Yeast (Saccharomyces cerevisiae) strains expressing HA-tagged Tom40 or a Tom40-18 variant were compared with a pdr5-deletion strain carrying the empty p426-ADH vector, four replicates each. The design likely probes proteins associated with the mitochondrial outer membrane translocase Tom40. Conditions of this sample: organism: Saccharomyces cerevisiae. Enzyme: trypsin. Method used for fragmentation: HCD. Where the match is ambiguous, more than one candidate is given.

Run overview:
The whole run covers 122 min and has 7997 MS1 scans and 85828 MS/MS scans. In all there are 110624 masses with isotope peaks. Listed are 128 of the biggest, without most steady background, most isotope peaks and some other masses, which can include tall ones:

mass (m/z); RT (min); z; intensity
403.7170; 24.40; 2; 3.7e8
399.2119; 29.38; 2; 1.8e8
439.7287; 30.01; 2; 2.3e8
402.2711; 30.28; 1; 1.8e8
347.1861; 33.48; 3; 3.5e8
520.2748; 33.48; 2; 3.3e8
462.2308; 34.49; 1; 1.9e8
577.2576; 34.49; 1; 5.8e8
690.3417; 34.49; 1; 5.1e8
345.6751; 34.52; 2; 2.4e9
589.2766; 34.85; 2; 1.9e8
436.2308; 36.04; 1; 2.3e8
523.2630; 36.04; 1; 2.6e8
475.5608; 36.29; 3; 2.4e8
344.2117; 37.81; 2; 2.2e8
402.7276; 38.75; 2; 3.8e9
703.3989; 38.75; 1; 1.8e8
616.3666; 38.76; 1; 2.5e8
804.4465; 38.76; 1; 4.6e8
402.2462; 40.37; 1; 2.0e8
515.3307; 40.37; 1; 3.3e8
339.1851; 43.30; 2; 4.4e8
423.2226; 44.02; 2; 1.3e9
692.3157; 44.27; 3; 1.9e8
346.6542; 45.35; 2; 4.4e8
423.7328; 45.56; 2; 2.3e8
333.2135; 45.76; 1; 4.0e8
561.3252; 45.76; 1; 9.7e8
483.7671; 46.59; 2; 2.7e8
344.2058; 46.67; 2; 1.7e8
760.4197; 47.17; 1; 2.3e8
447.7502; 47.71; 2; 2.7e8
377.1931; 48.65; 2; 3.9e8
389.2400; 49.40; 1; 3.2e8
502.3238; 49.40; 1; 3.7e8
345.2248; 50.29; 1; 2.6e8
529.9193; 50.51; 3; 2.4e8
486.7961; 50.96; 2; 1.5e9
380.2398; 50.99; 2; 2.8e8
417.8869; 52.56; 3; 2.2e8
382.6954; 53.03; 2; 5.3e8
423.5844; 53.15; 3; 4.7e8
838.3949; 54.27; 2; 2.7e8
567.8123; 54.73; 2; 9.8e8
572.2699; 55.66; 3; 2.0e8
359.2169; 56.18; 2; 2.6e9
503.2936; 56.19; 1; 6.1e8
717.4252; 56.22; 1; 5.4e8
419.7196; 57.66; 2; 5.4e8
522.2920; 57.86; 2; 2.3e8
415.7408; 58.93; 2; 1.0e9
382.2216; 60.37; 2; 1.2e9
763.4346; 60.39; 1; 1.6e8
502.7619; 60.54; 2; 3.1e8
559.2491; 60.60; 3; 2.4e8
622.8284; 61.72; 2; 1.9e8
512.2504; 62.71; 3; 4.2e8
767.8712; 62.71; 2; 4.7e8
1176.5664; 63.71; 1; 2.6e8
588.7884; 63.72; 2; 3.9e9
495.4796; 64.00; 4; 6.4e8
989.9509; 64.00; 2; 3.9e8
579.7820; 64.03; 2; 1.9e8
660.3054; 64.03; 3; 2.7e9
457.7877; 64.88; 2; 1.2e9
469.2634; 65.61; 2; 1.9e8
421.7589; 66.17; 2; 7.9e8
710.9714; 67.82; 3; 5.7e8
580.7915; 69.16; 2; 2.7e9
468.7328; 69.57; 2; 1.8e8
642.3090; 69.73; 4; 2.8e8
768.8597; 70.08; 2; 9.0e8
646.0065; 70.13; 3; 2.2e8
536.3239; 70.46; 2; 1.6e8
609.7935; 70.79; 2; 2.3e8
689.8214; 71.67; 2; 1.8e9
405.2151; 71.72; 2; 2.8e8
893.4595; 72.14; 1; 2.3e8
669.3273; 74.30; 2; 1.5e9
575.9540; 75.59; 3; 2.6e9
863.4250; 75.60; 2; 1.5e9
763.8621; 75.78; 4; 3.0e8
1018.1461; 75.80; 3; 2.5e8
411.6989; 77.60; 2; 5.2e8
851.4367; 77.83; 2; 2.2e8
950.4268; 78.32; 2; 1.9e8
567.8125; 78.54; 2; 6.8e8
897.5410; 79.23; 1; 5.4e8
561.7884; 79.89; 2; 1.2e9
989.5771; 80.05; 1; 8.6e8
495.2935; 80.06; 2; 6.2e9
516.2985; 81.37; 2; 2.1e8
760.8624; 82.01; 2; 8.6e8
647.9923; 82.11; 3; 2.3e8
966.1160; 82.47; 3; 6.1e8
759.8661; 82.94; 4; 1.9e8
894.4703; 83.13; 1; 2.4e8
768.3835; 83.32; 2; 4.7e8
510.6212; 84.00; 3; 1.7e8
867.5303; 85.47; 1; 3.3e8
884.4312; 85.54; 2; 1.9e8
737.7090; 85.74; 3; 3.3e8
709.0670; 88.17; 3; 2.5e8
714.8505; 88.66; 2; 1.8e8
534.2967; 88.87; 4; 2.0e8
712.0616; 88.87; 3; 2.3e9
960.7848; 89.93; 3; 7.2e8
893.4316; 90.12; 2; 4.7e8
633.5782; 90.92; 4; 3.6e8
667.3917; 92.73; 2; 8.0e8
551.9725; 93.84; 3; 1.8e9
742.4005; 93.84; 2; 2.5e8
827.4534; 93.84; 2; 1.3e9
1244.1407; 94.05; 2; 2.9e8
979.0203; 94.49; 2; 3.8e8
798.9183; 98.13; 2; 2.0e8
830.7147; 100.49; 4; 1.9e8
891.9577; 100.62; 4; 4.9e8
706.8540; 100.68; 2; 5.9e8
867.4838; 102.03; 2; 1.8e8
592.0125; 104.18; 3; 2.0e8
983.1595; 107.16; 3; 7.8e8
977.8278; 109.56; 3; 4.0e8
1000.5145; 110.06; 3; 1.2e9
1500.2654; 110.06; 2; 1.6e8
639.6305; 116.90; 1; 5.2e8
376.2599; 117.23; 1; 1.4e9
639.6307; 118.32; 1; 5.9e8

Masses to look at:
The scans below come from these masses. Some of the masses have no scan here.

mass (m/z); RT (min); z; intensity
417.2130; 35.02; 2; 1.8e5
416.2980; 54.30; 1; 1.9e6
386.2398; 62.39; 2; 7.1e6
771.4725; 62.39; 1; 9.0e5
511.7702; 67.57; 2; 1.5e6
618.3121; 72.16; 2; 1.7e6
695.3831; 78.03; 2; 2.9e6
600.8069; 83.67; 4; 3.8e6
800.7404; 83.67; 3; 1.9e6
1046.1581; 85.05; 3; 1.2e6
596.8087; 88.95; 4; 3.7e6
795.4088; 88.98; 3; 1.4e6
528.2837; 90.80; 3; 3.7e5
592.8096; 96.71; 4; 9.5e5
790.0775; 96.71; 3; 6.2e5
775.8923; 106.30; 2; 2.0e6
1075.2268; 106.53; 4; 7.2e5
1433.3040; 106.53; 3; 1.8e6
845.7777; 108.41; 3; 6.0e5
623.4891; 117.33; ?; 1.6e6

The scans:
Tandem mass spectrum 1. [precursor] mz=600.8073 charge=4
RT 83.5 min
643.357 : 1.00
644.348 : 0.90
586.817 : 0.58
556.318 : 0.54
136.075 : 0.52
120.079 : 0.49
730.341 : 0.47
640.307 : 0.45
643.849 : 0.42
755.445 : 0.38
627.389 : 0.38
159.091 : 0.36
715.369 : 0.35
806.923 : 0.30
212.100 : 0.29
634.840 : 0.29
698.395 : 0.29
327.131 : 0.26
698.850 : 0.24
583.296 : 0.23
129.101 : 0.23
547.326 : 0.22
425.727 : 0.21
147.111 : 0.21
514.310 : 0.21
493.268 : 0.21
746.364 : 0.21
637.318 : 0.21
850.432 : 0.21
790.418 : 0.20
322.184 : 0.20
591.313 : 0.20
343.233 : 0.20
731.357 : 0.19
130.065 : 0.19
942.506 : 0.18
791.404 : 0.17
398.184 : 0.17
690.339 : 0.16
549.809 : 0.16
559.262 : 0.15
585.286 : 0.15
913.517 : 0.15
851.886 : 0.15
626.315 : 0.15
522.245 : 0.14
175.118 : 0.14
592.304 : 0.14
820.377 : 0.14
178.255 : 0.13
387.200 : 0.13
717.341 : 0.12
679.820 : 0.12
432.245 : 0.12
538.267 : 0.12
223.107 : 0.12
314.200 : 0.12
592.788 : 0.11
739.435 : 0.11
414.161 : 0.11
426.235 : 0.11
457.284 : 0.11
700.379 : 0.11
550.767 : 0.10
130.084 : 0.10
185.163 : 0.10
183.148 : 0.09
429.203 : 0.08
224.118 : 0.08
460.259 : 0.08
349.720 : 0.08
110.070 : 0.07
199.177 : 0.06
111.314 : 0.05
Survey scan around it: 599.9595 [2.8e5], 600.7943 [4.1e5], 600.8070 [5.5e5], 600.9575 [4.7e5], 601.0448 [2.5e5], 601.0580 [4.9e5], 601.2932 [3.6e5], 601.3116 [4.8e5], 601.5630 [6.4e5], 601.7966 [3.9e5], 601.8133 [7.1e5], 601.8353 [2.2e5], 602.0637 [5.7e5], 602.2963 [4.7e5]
Assignment: IRPFLAGWTNM(+15.99)SHM(+15.99)GLPQGVR
Match confidence: 0.90
Peak identities: 110.07 H immonium, 120.08 F immonium, 159.09 W immonium, 175.12 y1, 314.20 b5++, 349.72 b6++, 514.31 b4, 556.32 y5, 627.39 b5, 679.82 y12++, 730.34 y13++, 755.45 b7, 851.89 y15++

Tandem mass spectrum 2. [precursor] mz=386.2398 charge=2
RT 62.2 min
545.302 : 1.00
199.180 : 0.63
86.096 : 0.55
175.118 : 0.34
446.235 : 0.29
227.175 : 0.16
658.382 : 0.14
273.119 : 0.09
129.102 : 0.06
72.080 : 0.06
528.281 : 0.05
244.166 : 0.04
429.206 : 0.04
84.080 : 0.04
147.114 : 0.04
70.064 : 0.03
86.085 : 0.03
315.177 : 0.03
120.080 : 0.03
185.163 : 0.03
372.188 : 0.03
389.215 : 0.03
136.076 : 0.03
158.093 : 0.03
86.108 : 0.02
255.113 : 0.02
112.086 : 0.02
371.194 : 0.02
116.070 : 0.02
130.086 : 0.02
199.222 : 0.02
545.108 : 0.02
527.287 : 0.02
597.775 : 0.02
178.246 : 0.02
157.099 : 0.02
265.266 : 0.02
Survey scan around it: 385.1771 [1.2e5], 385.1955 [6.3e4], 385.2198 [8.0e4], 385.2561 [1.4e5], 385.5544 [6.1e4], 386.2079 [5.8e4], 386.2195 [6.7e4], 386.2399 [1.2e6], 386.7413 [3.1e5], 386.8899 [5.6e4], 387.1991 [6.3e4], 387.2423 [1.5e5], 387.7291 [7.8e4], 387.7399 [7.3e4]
Assignment: IIVGVDR
Match confidence: 0.98
Peak identities: 72.08 V immonium, 86.10 L/I immonium, 112.09 R-NH3 immonium, 158.09 y1-NH3, 175.12 y1, 199.18 a2, 227.18 b2, 273.12 y2-NH3, 371.19 int VGVD, 372.19 y3-NH3, 389.22 y3, 429.21 y4-NH3, 446.24 y4, 527.29 y5-H2O, 528.28 y5-NH3, 545.30 y5, 658.38 y6

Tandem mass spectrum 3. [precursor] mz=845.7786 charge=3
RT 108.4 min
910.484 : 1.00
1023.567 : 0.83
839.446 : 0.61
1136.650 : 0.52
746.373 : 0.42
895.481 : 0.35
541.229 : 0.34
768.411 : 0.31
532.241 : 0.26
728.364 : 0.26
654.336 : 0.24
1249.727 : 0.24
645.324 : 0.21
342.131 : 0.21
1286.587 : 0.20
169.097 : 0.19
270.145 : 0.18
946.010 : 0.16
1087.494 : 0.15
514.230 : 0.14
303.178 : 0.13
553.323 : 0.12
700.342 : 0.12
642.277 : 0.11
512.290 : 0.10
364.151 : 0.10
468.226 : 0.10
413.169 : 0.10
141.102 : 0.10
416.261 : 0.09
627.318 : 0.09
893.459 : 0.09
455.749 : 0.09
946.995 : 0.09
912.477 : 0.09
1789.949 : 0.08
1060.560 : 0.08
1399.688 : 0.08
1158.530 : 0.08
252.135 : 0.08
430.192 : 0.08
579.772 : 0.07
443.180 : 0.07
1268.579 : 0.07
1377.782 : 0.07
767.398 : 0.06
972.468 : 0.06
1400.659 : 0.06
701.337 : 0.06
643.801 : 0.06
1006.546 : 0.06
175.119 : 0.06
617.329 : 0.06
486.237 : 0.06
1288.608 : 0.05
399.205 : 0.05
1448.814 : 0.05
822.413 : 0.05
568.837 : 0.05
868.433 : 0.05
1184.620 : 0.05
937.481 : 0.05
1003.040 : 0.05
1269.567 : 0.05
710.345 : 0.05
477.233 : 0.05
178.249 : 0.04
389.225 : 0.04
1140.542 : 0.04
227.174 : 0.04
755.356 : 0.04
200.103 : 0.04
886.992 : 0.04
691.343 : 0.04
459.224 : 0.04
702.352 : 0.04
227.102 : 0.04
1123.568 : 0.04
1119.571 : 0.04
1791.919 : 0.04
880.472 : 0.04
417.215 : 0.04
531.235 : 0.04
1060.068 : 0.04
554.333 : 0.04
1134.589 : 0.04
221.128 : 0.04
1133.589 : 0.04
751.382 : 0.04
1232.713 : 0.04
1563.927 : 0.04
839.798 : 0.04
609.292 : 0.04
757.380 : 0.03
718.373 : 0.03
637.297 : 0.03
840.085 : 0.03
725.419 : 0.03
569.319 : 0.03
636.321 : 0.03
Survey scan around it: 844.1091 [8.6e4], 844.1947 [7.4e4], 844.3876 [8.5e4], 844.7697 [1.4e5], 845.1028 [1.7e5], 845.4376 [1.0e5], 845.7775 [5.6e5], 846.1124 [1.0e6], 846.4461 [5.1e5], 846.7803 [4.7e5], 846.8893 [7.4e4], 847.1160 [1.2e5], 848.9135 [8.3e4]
Assignment: PATFDLTPEDAQLLLAANTHLGAR
Match confidence: 0.99
Peak identities: 141.10 a2, 169.10 b2, 175.12 y1, 200.10 int AQ, 227.10 int PE, 227.17 int LL, 252.14 b3-H2O, 270.15 b3, 303.18 y3, 342.13 int PED, 364.15 int TFD, 399.21 b4-H2O, 413.17 int PEDA, 416.26 y4, 417.22 b4, 443.18 int TPED, 455.75 y9++, 477.23 int TFDL, 512.29 y10++, 514.23 b5-H2O, 532.24 b5, 541.23 int PEDAQ, 553.32 y5, 568.84 y11++, 617.33 a6, 627.32 b6-H2O, 645.32 b6, 718.37 a7, 728.36 b7-H2O, 746.37 b7, 751.38 y7-NH3, 768.41 y7, 822.41 y8-NH3, 839.45 y8, 893.46 y9-NH3, 895.48 y17++, 910.48 y9, 937.48 y18-NH3++, 946.01 y18++, 972.47 b9, 1006.55 y10-NH3, 1023.57 y10, 1060.07 y20++, 1087.49 b10, 1133.59 y21++, 1136.65 y11, 1158.53 b11, 1232.71 y12-NH3, 1249.73 y12, 1268.58 b12-H2O, 1269.57 b12-NH3, 1286.59 b12, 1377.78 y13, 1399.69 b13, 1448.81 y14, 1789.95 y17

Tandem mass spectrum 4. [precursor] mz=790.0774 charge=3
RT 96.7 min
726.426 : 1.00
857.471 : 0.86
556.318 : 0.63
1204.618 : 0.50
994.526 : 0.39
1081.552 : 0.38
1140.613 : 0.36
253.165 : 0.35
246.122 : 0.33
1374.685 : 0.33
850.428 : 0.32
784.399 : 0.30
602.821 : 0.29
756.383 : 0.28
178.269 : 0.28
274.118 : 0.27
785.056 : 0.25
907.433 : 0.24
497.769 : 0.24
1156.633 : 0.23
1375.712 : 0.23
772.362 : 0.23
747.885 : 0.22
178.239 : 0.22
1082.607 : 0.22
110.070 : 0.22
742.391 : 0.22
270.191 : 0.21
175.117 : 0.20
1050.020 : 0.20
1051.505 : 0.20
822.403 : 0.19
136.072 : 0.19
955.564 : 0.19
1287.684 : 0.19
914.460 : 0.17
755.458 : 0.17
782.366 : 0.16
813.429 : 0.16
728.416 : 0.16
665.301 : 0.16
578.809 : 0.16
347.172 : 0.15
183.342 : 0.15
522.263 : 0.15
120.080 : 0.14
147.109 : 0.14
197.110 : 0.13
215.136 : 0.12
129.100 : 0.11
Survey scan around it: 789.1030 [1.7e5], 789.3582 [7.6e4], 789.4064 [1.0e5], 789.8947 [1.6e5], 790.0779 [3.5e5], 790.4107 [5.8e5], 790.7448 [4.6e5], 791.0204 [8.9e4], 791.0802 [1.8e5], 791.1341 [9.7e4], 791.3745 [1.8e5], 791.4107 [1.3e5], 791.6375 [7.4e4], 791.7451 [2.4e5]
Relative to scan 1, the neutral mass is about 31.99 Da lighter. Recurring here: that scan's b7, y1 and y5.
Assignment: IRPFLAGWTNMSHMGLPQGVR
Match confidence: 0.99
Peak identities: 110.07 H immonium, 120.08 F immonium, 175.12 y1, 253.17 b2-NH3, 270.19 b2, 497.77 y9++, 556.32 y5, 578.81 b10++, 726.43 y7, 755.46 b7, 756.38 b13++, 784.40 prec-NH3+++, 850.43 b15++, 857.47 y8, 994.53 y9, 1050.02 y19++, 1081.55 y10, 1156.63 b10, 1287.68 b11, 1374.69 b12

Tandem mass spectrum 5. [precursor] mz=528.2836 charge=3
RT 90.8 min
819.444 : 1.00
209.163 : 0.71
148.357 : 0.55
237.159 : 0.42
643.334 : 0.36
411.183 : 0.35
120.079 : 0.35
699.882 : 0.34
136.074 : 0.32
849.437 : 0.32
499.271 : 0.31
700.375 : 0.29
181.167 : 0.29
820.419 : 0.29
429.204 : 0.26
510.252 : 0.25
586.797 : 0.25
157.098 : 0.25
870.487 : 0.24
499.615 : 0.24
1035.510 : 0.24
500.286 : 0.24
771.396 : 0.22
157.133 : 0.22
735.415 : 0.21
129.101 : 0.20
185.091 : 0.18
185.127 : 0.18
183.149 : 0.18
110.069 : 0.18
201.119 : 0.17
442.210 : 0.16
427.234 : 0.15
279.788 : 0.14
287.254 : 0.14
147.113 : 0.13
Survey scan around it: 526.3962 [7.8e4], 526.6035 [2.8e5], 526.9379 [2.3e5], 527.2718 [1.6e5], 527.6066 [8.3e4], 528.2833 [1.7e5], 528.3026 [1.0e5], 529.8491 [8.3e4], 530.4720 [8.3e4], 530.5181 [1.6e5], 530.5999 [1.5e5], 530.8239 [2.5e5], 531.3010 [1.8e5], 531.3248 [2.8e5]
Assignment: SPILHWNEFQALK
Match confidence: 0.99
Peak identities: 110.07 H immonium, 120.08 F immonium, 129.10 y1-H2O, 147.11 y1, 157.10 a2, 185.09 b2, 499.27 y12+++, 586.80 y9++, 643.33 y10++, 699.88 y11++, 735.42 y6, 849.44 y7, 1035.51 y8

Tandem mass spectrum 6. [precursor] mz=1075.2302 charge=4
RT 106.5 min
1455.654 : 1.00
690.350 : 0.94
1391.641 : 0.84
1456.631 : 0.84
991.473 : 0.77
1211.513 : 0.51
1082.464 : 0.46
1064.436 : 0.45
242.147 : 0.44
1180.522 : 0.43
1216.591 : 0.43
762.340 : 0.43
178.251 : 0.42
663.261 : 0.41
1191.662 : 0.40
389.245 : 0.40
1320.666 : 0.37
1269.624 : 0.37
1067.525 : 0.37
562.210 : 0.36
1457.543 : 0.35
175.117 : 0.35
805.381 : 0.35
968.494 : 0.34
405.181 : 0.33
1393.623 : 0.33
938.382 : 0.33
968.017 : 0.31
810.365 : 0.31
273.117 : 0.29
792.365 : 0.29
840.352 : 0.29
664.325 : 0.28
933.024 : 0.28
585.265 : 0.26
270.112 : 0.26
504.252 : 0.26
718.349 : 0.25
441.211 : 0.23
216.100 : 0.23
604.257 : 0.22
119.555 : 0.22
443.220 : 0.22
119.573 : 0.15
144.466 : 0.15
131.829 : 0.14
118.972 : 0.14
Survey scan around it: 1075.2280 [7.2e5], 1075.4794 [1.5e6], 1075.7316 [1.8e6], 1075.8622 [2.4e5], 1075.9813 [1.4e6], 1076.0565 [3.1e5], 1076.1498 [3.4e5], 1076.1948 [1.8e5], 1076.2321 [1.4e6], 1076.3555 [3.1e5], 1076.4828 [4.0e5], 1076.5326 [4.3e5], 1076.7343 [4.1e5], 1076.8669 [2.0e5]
Assignment: DGPYETFQGSPASQGILQFDM(+15.99)WDQKPYGM(+15.99)WDWDTLR
Match confidence: 0.90
Peak identities: 175.12 y1, 270.11 b3, 273.12 int QGS, 389.25 y3, 562.21 b5, 663.26 b6, 690.35 y5, 792.37 y12++, 805.38 y6, 938.38 b8, 991.47 y7, 1064.44 b10-H2O, 1082.46 b10, 1211.51 y18++, 1391.64 y11-CH4SO, 1455.65 y11

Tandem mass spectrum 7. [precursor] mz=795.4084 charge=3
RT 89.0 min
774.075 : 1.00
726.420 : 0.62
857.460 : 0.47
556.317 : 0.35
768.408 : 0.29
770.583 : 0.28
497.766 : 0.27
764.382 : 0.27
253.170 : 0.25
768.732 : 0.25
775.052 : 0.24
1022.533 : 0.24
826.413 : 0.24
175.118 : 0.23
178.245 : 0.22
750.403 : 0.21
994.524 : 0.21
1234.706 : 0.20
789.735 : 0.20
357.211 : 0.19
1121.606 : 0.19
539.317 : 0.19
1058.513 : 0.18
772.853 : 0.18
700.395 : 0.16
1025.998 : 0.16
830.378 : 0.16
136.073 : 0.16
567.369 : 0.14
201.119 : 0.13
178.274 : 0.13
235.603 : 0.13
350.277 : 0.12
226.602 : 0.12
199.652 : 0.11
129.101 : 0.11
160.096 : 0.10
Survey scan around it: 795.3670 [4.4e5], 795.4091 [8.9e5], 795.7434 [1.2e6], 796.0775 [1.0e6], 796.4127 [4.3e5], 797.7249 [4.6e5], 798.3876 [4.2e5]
Against scan 4, the neutral mass is about 15.99 Da heavier. Shared peaks include scan 4's y1, y5, y7, y8, y9 and y9++. Shifted by that mass, divided by the ion's charge: that scan's b13++ to 764.38.
Assignment: IRPFLAGWTNM(+15.99)SHMGLPQGVR
Match confidence: 0.90
Peak identities: 175.12 y1, 497.77 y9++, 556.32 y5, 726.42 y7, 764.38 b13++, 774.08 prec-CH4SO+++, 789.74 prec-NH3+++, 857.46 y8, 994.52 y9

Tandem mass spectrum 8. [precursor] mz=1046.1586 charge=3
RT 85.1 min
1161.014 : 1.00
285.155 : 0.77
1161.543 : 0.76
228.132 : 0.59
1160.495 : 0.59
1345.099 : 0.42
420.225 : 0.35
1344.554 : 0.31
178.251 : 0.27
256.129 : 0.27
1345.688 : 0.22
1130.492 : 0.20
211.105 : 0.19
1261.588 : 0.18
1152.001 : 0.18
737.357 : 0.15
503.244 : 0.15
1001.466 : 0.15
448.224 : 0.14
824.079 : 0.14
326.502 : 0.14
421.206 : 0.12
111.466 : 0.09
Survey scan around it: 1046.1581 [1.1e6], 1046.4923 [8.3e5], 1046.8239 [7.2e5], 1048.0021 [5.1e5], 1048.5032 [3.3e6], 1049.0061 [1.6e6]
Assignment: VQGYPASIPSFN(+0.98)QETEEKETYAYGVGDR
Match confidence: 0.40
Alternatives: VQGYPASIPSFNQETEEKETYAYGVGDR isolated at M+1, 0.40; VQGYPASIPSFNQ(+0.98)ETEEKETYAYGVGDR, 0.10
The extra dalton could be deamidation or an isotope peak.
Peak identities, taking the likeliest candidate: 211.11 b2-NH3, 228.13 b2, 256.13 int PAS, 285.16 b3, 420.23 a4, 448.22 b4, 737.36 y7, 1001.47 y9, 1130.49 y10, 1152.00 y20-H2O++, 1161.01 y20++, 1345.10 y24++

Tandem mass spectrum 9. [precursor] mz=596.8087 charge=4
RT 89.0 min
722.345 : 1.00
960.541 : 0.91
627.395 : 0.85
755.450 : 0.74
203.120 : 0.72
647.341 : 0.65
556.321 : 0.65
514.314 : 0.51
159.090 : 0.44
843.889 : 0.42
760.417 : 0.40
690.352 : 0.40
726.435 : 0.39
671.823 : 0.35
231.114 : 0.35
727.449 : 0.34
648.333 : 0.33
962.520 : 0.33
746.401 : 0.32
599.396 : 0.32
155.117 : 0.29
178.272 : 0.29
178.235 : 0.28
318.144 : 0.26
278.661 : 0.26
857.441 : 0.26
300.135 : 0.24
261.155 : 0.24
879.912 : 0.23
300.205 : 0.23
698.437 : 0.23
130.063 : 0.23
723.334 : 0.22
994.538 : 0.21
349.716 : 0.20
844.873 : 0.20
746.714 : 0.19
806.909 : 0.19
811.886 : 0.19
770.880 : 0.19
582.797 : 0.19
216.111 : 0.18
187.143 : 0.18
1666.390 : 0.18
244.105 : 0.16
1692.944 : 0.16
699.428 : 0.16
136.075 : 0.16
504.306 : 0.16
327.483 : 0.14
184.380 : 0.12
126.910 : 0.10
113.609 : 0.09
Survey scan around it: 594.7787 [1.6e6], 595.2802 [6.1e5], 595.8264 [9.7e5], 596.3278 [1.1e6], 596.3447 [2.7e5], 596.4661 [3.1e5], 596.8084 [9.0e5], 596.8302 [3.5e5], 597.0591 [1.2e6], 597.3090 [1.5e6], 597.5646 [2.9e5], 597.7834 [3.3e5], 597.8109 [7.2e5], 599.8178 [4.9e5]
Assignment: IRPFLAGWTNM(+15.99)SHMGLPQGVR
Match confidence: 0.45
Alternatives: IRPFLAGWTNMSHM(+15.99)GLPQGVR, 0.40
Same sequence; the site is what is uncertain.
Peak identities, taking the likeliest candidate: 159.09 W immonium, 278.66 y5++, 349.72 b6++, 514.31 b4, 556.32 y5, 627.40 b5, 671.82 y12++, 698.44 b6, 722.35 y13++, 726.44 y7, 755.45 b7, 843.89 y15++, 994.54 y9

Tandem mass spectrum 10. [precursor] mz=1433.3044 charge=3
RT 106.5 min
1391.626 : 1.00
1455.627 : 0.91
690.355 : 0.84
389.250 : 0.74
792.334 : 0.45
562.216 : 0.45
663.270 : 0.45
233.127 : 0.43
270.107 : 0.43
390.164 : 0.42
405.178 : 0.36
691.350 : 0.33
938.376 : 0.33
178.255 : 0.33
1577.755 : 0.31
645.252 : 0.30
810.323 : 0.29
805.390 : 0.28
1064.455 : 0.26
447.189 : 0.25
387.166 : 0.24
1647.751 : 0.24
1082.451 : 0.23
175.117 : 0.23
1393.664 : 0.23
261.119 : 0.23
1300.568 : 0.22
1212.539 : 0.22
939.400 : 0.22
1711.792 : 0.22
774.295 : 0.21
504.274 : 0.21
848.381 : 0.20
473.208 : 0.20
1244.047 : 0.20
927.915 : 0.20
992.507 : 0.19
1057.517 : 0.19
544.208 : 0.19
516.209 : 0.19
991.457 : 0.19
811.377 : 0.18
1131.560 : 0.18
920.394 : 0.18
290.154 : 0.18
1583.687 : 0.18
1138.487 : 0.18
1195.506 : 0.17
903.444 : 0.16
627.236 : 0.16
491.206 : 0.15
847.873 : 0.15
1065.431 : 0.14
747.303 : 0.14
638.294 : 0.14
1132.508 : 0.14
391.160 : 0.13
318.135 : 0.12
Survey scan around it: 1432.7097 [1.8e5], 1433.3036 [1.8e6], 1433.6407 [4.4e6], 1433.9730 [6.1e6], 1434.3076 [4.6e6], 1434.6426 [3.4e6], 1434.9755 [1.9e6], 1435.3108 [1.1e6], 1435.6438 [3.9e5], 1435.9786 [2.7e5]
Same neutral mass as scan 6, in a different charge state and at about the same time. Recurring here: that scan's b8, b10, y1, y3, y5, y6, y7 and y11.
Assignment: DGPYETFQGSPASQGILQFDM(+15.99)WDQKPYGM(+15.99)WDWDTLR
Match confidence: 0.90
Peak identities: 175.12 y1, 270.11 b3, 389.25 y3, 390.16 int PYE, 391.16 int QFD, 504.27 y4, 544.21 b5-H2O, 562.22 b5, 645.25 b6-H2O, 663.27 b6, 690.36 y5, 792.33 b7-H2O, 805.39 y6, 810.32 b7, 847.87 y13-NH3++, 848.38 y13-NH3++ iso1, 920.39 b8-H2O, 938.38 b8, 991.46 y7, 1065.43 b10-NH3, 1082.45 b10, 1138.49 y8, 1195.51 y9, 1391.63 y11-CH4SO, 1455.63 y11, 1711.79 y13

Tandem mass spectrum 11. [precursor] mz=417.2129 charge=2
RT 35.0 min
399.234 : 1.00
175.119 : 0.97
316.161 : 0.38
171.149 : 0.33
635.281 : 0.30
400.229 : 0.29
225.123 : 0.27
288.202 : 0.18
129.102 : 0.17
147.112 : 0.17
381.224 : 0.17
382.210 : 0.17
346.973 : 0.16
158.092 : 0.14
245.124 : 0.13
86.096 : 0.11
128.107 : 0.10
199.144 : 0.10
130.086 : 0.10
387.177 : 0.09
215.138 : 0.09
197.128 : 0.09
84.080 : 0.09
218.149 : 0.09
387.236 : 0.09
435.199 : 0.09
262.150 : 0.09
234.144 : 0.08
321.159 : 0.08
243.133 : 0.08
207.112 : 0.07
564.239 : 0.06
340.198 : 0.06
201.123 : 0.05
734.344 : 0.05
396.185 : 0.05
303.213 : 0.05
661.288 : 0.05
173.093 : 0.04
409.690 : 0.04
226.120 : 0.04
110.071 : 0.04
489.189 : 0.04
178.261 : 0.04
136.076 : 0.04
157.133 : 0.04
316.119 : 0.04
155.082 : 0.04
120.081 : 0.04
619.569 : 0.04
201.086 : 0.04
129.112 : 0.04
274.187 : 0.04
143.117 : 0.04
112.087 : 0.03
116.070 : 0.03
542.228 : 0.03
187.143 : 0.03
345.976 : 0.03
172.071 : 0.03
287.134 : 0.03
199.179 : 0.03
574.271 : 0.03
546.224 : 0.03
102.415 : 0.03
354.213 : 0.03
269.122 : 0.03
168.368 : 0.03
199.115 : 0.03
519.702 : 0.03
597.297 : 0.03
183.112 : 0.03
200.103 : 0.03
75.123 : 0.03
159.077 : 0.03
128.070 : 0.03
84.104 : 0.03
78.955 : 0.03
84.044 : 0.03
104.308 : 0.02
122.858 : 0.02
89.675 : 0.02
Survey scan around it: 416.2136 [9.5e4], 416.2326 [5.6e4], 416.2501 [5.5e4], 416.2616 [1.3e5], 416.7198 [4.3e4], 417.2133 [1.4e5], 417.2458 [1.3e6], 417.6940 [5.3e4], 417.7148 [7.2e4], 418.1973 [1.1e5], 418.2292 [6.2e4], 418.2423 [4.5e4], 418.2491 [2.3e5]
Assignment: VVAENC[+71.0371]K
Match confidence: 0.90
Peak identities: 84.04 E-H2O immonium, 84.08 K-NH3 immonium, 129.10 y1-H2O, 130.09 y1-NH3, 147.11 y1, 171.15 a2, 199.14 b2, 321.16 y2, 435.20 y3, 546.22 y4-H2O, 564.24 y4, 635.28 y5, 734.34 y6

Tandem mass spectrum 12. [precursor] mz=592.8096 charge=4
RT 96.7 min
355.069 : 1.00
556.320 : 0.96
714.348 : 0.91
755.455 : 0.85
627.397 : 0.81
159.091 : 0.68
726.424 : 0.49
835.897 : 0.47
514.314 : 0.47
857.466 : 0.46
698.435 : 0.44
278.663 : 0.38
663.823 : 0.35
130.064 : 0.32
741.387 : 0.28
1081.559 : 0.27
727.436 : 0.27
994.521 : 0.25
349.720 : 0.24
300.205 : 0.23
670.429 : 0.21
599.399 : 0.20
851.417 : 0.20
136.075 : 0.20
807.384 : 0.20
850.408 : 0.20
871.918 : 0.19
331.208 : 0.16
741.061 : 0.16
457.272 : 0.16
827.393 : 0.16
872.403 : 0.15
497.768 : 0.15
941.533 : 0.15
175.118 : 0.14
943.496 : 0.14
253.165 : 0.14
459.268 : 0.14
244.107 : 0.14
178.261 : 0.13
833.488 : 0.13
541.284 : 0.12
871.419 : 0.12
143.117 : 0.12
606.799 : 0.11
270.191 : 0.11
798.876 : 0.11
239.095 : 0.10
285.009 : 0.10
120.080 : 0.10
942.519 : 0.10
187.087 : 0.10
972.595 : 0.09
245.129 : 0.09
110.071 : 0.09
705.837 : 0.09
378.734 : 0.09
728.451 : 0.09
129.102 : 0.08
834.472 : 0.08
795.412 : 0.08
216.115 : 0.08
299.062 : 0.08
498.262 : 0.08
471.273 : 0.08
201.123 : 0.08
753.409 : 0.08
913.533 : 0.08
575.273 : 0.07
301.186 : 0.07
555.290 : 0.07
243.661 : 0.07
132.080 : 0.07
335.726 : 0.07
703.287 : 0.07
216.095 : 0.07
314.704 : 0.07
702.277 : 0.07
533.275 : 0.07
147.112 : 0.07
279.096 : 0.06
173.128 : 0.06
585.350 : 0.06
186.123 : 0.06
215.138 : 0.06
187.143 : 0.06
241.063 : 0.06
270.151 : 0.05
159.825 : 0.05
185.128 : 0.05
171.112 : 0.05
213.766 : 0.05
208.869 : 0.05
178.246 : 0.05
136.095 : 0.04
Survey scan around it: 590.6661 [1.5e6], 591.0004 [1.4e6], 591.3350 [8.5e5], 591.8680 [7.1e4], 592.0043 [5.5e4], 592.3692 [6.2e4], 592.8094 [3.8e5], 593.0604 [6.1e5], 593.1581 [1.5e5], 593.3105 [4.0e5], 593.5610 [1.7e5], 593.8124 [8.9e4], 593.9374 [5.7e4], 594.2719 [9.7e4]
Same neutral mass as scan 4, in a different charge state and at about the same time. Recurring here: scan 4's b7, y1, y5, y7, y8, y9, y9++ and y10.
Assignment: IRPFLAGWTNMSHMGLPQGVR
Match confidence: 0.99
Peak identities: 110.07 H immonium, 120.08 F immonium, 143.12 int GL-CO, 159.09 W immonium, 171.11 int GL, 175.12 y1, 185.13 int LA, 216.12 int GW-CO, 244.11 int GW, 245.13 int PF, 253.17 b2-NH3, 270.15 y5-NH3++, 270.19 b2, 278.66 y5++, 331.21 y3, 349.72 b6++, 459.27 y4, 471.27 b8++, 497.77 y9++, 514.31 b4, 541.28 y10++, 556.32 y5, 599.40 a5, 606.80 y11++, 627.40 b5, 663.82 y12++, 698.44 b6, 705.84 y13-NH3++, 714.35 y13++, 726.42 y7, 755.46 b7, 798.88 y14-NH3++, 807.38 y14++, 827.39 y15-NH3++, 835.90 y15++, 850.41 b15++, 857.47 y8, 871.42 y16++, 871.92 y16++ iso1, 913.53 a8, 941.53 b8, 994.52 y9, 1081.56 y10

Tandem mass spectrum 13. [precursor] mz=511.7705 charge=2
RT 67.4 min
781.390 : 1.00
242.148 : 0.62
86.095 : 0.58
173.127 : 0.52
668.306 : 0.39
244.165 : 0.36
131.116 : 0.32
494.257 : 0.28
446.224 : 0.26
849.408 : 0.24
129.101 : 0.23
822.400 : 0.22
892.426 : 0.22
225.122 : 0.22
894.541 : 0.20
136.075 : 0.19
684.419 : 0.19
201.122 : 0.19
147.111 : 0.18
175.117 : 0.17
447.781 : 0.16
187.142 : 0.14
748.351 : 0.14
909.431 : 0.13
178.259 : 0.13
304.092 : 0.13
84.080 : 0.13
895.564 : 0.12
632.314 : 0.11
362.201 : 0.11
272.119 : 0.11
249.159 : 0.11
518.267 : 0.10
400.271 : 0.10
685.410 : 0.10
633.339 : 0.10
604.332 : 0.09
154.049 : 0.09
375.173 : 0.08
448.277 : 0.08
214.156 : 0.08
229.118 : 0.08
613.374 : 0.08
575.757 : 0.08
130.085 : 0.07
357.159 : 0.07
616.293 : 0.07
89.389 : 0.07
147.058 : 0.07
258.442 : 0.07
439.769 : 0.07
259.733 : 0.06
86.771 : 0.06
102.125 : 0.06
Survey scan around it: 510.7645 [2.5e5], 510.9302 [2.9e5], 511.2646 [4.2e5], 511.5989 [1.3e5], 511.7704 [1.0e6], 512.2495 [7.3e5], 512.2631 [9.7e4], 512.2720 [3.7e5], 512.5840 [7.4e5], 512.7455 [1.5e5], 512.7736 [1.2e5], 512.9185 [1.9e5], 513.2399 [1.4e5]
Assignment: LQIC[+71.0371]SYPK
Match confidence: 0.90
Peak identities: 84.08 K-NH3 immonium, 86.10 L/I immonium, 129.10 y1-H2O, 130.09 y1-NH3, 136.08 Y immonium, 147.11 y1, 214.16 a2, 225.12 b2-NH3, 242.15 b2, 244.17 y2, 446.22 y7-H2O++, 494.26 y4, 668.31 y5, 781.39 y6, 892.43 y7-NH3, 909.43 y7

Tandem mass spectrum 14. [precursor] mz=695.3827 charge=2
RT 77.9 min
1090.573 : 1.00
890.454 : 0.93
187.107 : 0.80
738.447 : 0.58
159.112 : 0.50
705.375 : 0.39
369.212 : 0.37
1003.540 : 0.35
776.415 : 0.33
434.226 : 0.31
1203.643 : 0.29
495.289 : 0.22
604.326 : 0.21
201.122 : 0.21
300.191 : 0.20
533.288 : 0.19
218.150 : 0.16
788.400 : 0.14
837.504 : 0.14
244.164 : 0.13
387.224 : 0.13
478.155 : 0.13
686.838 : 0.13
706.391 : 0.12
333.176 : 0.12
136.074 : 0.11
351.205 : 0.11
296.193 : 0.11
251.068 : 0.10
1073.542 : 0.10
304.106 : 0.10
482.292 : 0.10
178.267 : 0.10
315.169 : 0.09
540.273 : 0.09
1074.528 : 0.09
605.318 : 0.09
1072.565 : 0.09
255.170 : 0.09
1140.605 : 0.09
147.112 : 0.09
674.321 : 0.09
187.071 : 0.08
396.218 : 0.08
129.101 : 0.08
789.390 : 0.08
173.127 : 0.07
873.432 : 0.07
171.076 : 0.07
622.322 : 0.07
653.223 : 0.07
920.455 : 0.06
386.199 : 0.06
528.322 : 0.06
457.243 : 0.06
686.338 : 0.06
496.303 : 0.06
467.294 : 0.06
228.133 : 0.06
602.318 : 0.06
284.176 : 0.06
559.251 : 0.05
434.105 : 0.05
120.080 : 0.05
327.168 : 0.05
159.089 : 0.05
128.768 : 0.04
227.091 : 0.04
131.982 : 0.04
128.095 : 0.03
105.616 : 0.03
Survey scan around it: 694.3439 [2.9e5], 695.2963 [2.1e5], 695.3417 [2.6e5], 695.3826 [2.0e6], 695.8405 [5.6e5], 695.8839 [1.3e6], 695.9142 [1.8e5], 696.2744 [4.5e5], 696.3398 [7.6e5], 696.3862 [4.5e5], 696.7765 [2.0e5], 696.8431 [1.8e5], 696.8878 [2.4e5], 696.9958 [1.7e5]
Assignment: SVISLNATAVTDAK
Match confidence: 0.99
Peak identities: 129.10 y1-H2O, 147.11 y1, 159.11 a2, 187.07 int DA, 187.11 b2, 201.12 y2-NH3, 218.15 y2, 228.13 int LN, 300.19 b3, 315.17 y3-H2O, 333.18 y3, 369.21 b4-H2O, 387.22 b4, 434.23 y4, 482.29 b5-H2O, 533.29 y5, 604.33 y6, 705.38 y7, 776.42 y8, 873.43 y9-NH3, 890.45 y9, 1003.54 y10, 1072.57 y11-H2O, 1073.54 y11-NH3, 1090.57 y11, 1203.64 y12

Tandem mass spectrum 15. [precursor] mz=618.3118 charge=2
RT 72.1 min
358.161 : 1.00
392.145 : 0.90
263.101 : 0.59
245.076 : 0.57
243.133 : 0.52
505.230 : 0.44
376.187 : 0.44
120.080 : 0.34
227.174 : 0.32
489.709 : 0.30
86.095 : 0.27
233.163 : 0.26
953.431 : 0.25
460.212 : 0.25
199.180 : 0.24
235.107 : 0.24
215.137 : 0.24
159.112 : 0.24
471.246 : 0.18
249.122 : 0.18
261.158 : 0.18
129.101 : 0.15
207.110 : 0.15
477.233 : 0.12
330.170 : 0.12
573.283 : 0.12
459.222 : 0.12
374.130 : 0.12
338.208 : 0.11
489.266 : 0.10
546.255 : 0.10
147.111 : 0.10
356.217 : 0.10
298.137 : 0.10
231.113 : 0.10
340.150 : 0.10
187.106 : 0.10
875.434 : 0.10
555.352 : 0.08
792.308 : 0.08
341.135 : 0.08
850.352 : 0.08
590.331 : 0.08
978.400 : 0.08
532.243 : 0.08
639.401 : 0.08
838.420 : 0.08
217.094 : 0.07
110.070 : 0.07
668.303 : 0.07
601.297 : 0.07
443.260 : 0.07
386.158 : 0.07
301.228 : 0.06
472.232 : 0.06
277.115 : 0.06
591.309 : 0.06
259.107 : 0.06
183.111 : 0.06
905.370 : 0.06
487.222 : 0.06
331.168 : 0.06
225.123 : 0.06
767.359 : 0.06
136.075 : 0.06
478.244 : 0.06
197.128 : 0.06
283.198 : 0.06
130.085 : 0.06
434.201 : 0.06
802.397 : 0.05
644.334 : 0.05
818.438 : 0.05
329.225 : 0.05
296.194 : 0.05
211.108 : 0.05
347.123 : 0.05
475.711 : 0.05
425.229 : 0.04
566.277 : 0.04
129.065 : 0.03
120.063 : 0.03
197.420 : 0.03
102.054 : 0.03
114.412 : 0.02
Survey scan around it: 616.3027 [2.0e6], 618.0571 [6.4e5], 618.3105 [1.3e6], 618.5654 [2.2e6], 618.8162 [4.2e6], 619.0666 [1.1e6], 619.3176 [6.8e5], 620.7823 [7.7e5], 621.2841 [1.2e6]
Assignment: DLELFIEDNK
Match confidence: 0.95
Peak identities: 86.10 L/I immonium, 102.05 E immonium, 120.08 F immonium, 129.10 y1-H2O, 130.09 y1-NH3, 147.11 y1, 211.11 b2-H2O, 261.16 y2, 330.17 a3, 338.21 int LEL-H2O, 340.15 b3-H2O, 356.22 int LEL, 358.16 b3, 376.19 y3, 471.25 b4, 487.22 y4-H2O, 505.23 y4, 601.30 y5-NH3

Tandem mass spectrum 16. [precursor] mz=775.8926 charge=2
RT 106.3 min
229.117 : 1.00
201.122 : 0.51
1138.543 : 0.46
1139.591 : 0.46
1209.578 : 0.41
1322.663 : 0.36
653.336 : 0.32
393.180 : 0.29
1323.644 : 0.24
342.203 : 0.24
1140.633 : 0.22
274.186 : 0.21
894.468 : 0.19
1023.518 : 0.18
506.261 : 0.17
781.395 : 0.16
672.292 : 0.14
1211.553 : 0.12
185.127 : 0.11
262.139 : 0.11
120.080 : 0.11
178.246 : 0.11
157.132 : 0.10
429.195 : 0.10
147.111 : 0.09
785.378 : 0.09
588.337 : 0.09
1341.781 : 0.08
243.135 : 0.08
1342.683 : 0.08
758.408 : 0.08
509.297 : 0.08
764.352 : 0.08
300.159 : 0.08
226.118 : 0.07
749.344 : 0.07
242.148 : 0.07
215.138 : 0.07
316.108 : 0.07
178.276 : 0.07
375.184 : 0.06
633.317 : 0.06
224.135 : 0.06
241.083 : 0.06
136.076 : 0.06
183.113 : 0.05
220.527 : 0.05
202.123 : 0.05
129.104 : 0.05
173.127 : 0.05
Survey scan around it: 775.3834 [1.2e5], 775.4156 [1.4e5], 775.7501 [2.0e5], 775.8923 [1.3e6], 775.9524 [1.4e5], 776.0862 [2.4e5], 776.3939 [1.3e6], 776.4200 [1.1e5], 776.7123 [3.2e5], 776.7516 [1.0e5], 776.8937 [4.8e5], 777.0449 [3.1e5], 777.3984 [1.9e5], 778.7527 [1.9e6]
Assignment: VELADELQFIMDK
Match confidence: 0.99
Peak identities: 120.08 F immonium, 129.10 y1-H2O, 147.11 y1, 157.13 int LA-CO, 185.13 int LA, 201.12 a2, 215.14 int EL-CO, 229.12 b2, 242.15 int LQ, 243.14 int EL, 262.14 y2, 342.20 b3, 393.18 y3, 429.20 int ELAD, 506.26 y4, 653.34 y5, 764.35 y6-NH3, 781.40 y6, 894.47 y7, 1023.52 y8, 1138.54 y9, 1209.58 y10, 1322.66 y11

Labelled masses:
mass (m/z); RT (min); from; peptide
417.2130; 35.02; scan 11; VVAENC[+71.0371]K
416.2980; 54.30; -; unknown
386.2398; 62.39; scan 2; IIVGVDR
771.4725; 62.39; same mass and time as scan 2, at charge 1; IIVGVDR
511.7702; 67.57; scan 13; LQIC[+71.0371]SYPK
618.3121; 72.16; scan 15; DLELFIEDNK
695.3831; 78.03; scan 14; SVISLNATAVTDAK
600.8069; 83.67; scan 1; IRPFLAGWTNM(+15.99)SHM(+15.99)GLPQGVR
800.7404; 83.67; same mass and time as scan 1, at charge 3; IRPFLAGWTNM(+15.99)SHM(+15.99)GLPQGVR
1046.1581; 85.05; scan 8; VQGYPASIPSFN(+0.98)QETEEKETYAYGVGDR (uncertain)
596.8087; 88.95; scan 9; IRPFLAGWTNM(+15.99)SHMGLPQGVR (site uncertain)
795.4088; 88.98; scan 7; IRPFLAGWTNM(+15.99)SHMGLPQGVR
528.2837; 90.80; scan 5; SPILHWNEFQALK
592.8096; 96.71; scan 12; IRPFLAGWTNMSHMGLPQGVR
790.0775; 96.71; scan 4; IRPFLAGWTNMSHMGLPQGVR
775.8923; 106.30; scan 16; VELADELQFIMDK
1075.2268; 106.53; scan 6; DGPYETFQGSPASQGILQFDM(+15.99)WDQKPYGM(+15.99)WDWDTLR
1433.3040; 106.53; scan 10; DGPYETFQGSPASQGILQFDM(+15.99)WDQKPYGM(+15.99)WDWDTLR
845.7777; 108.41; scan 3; PATFDLTPEDAQLLLAANTHLGAR
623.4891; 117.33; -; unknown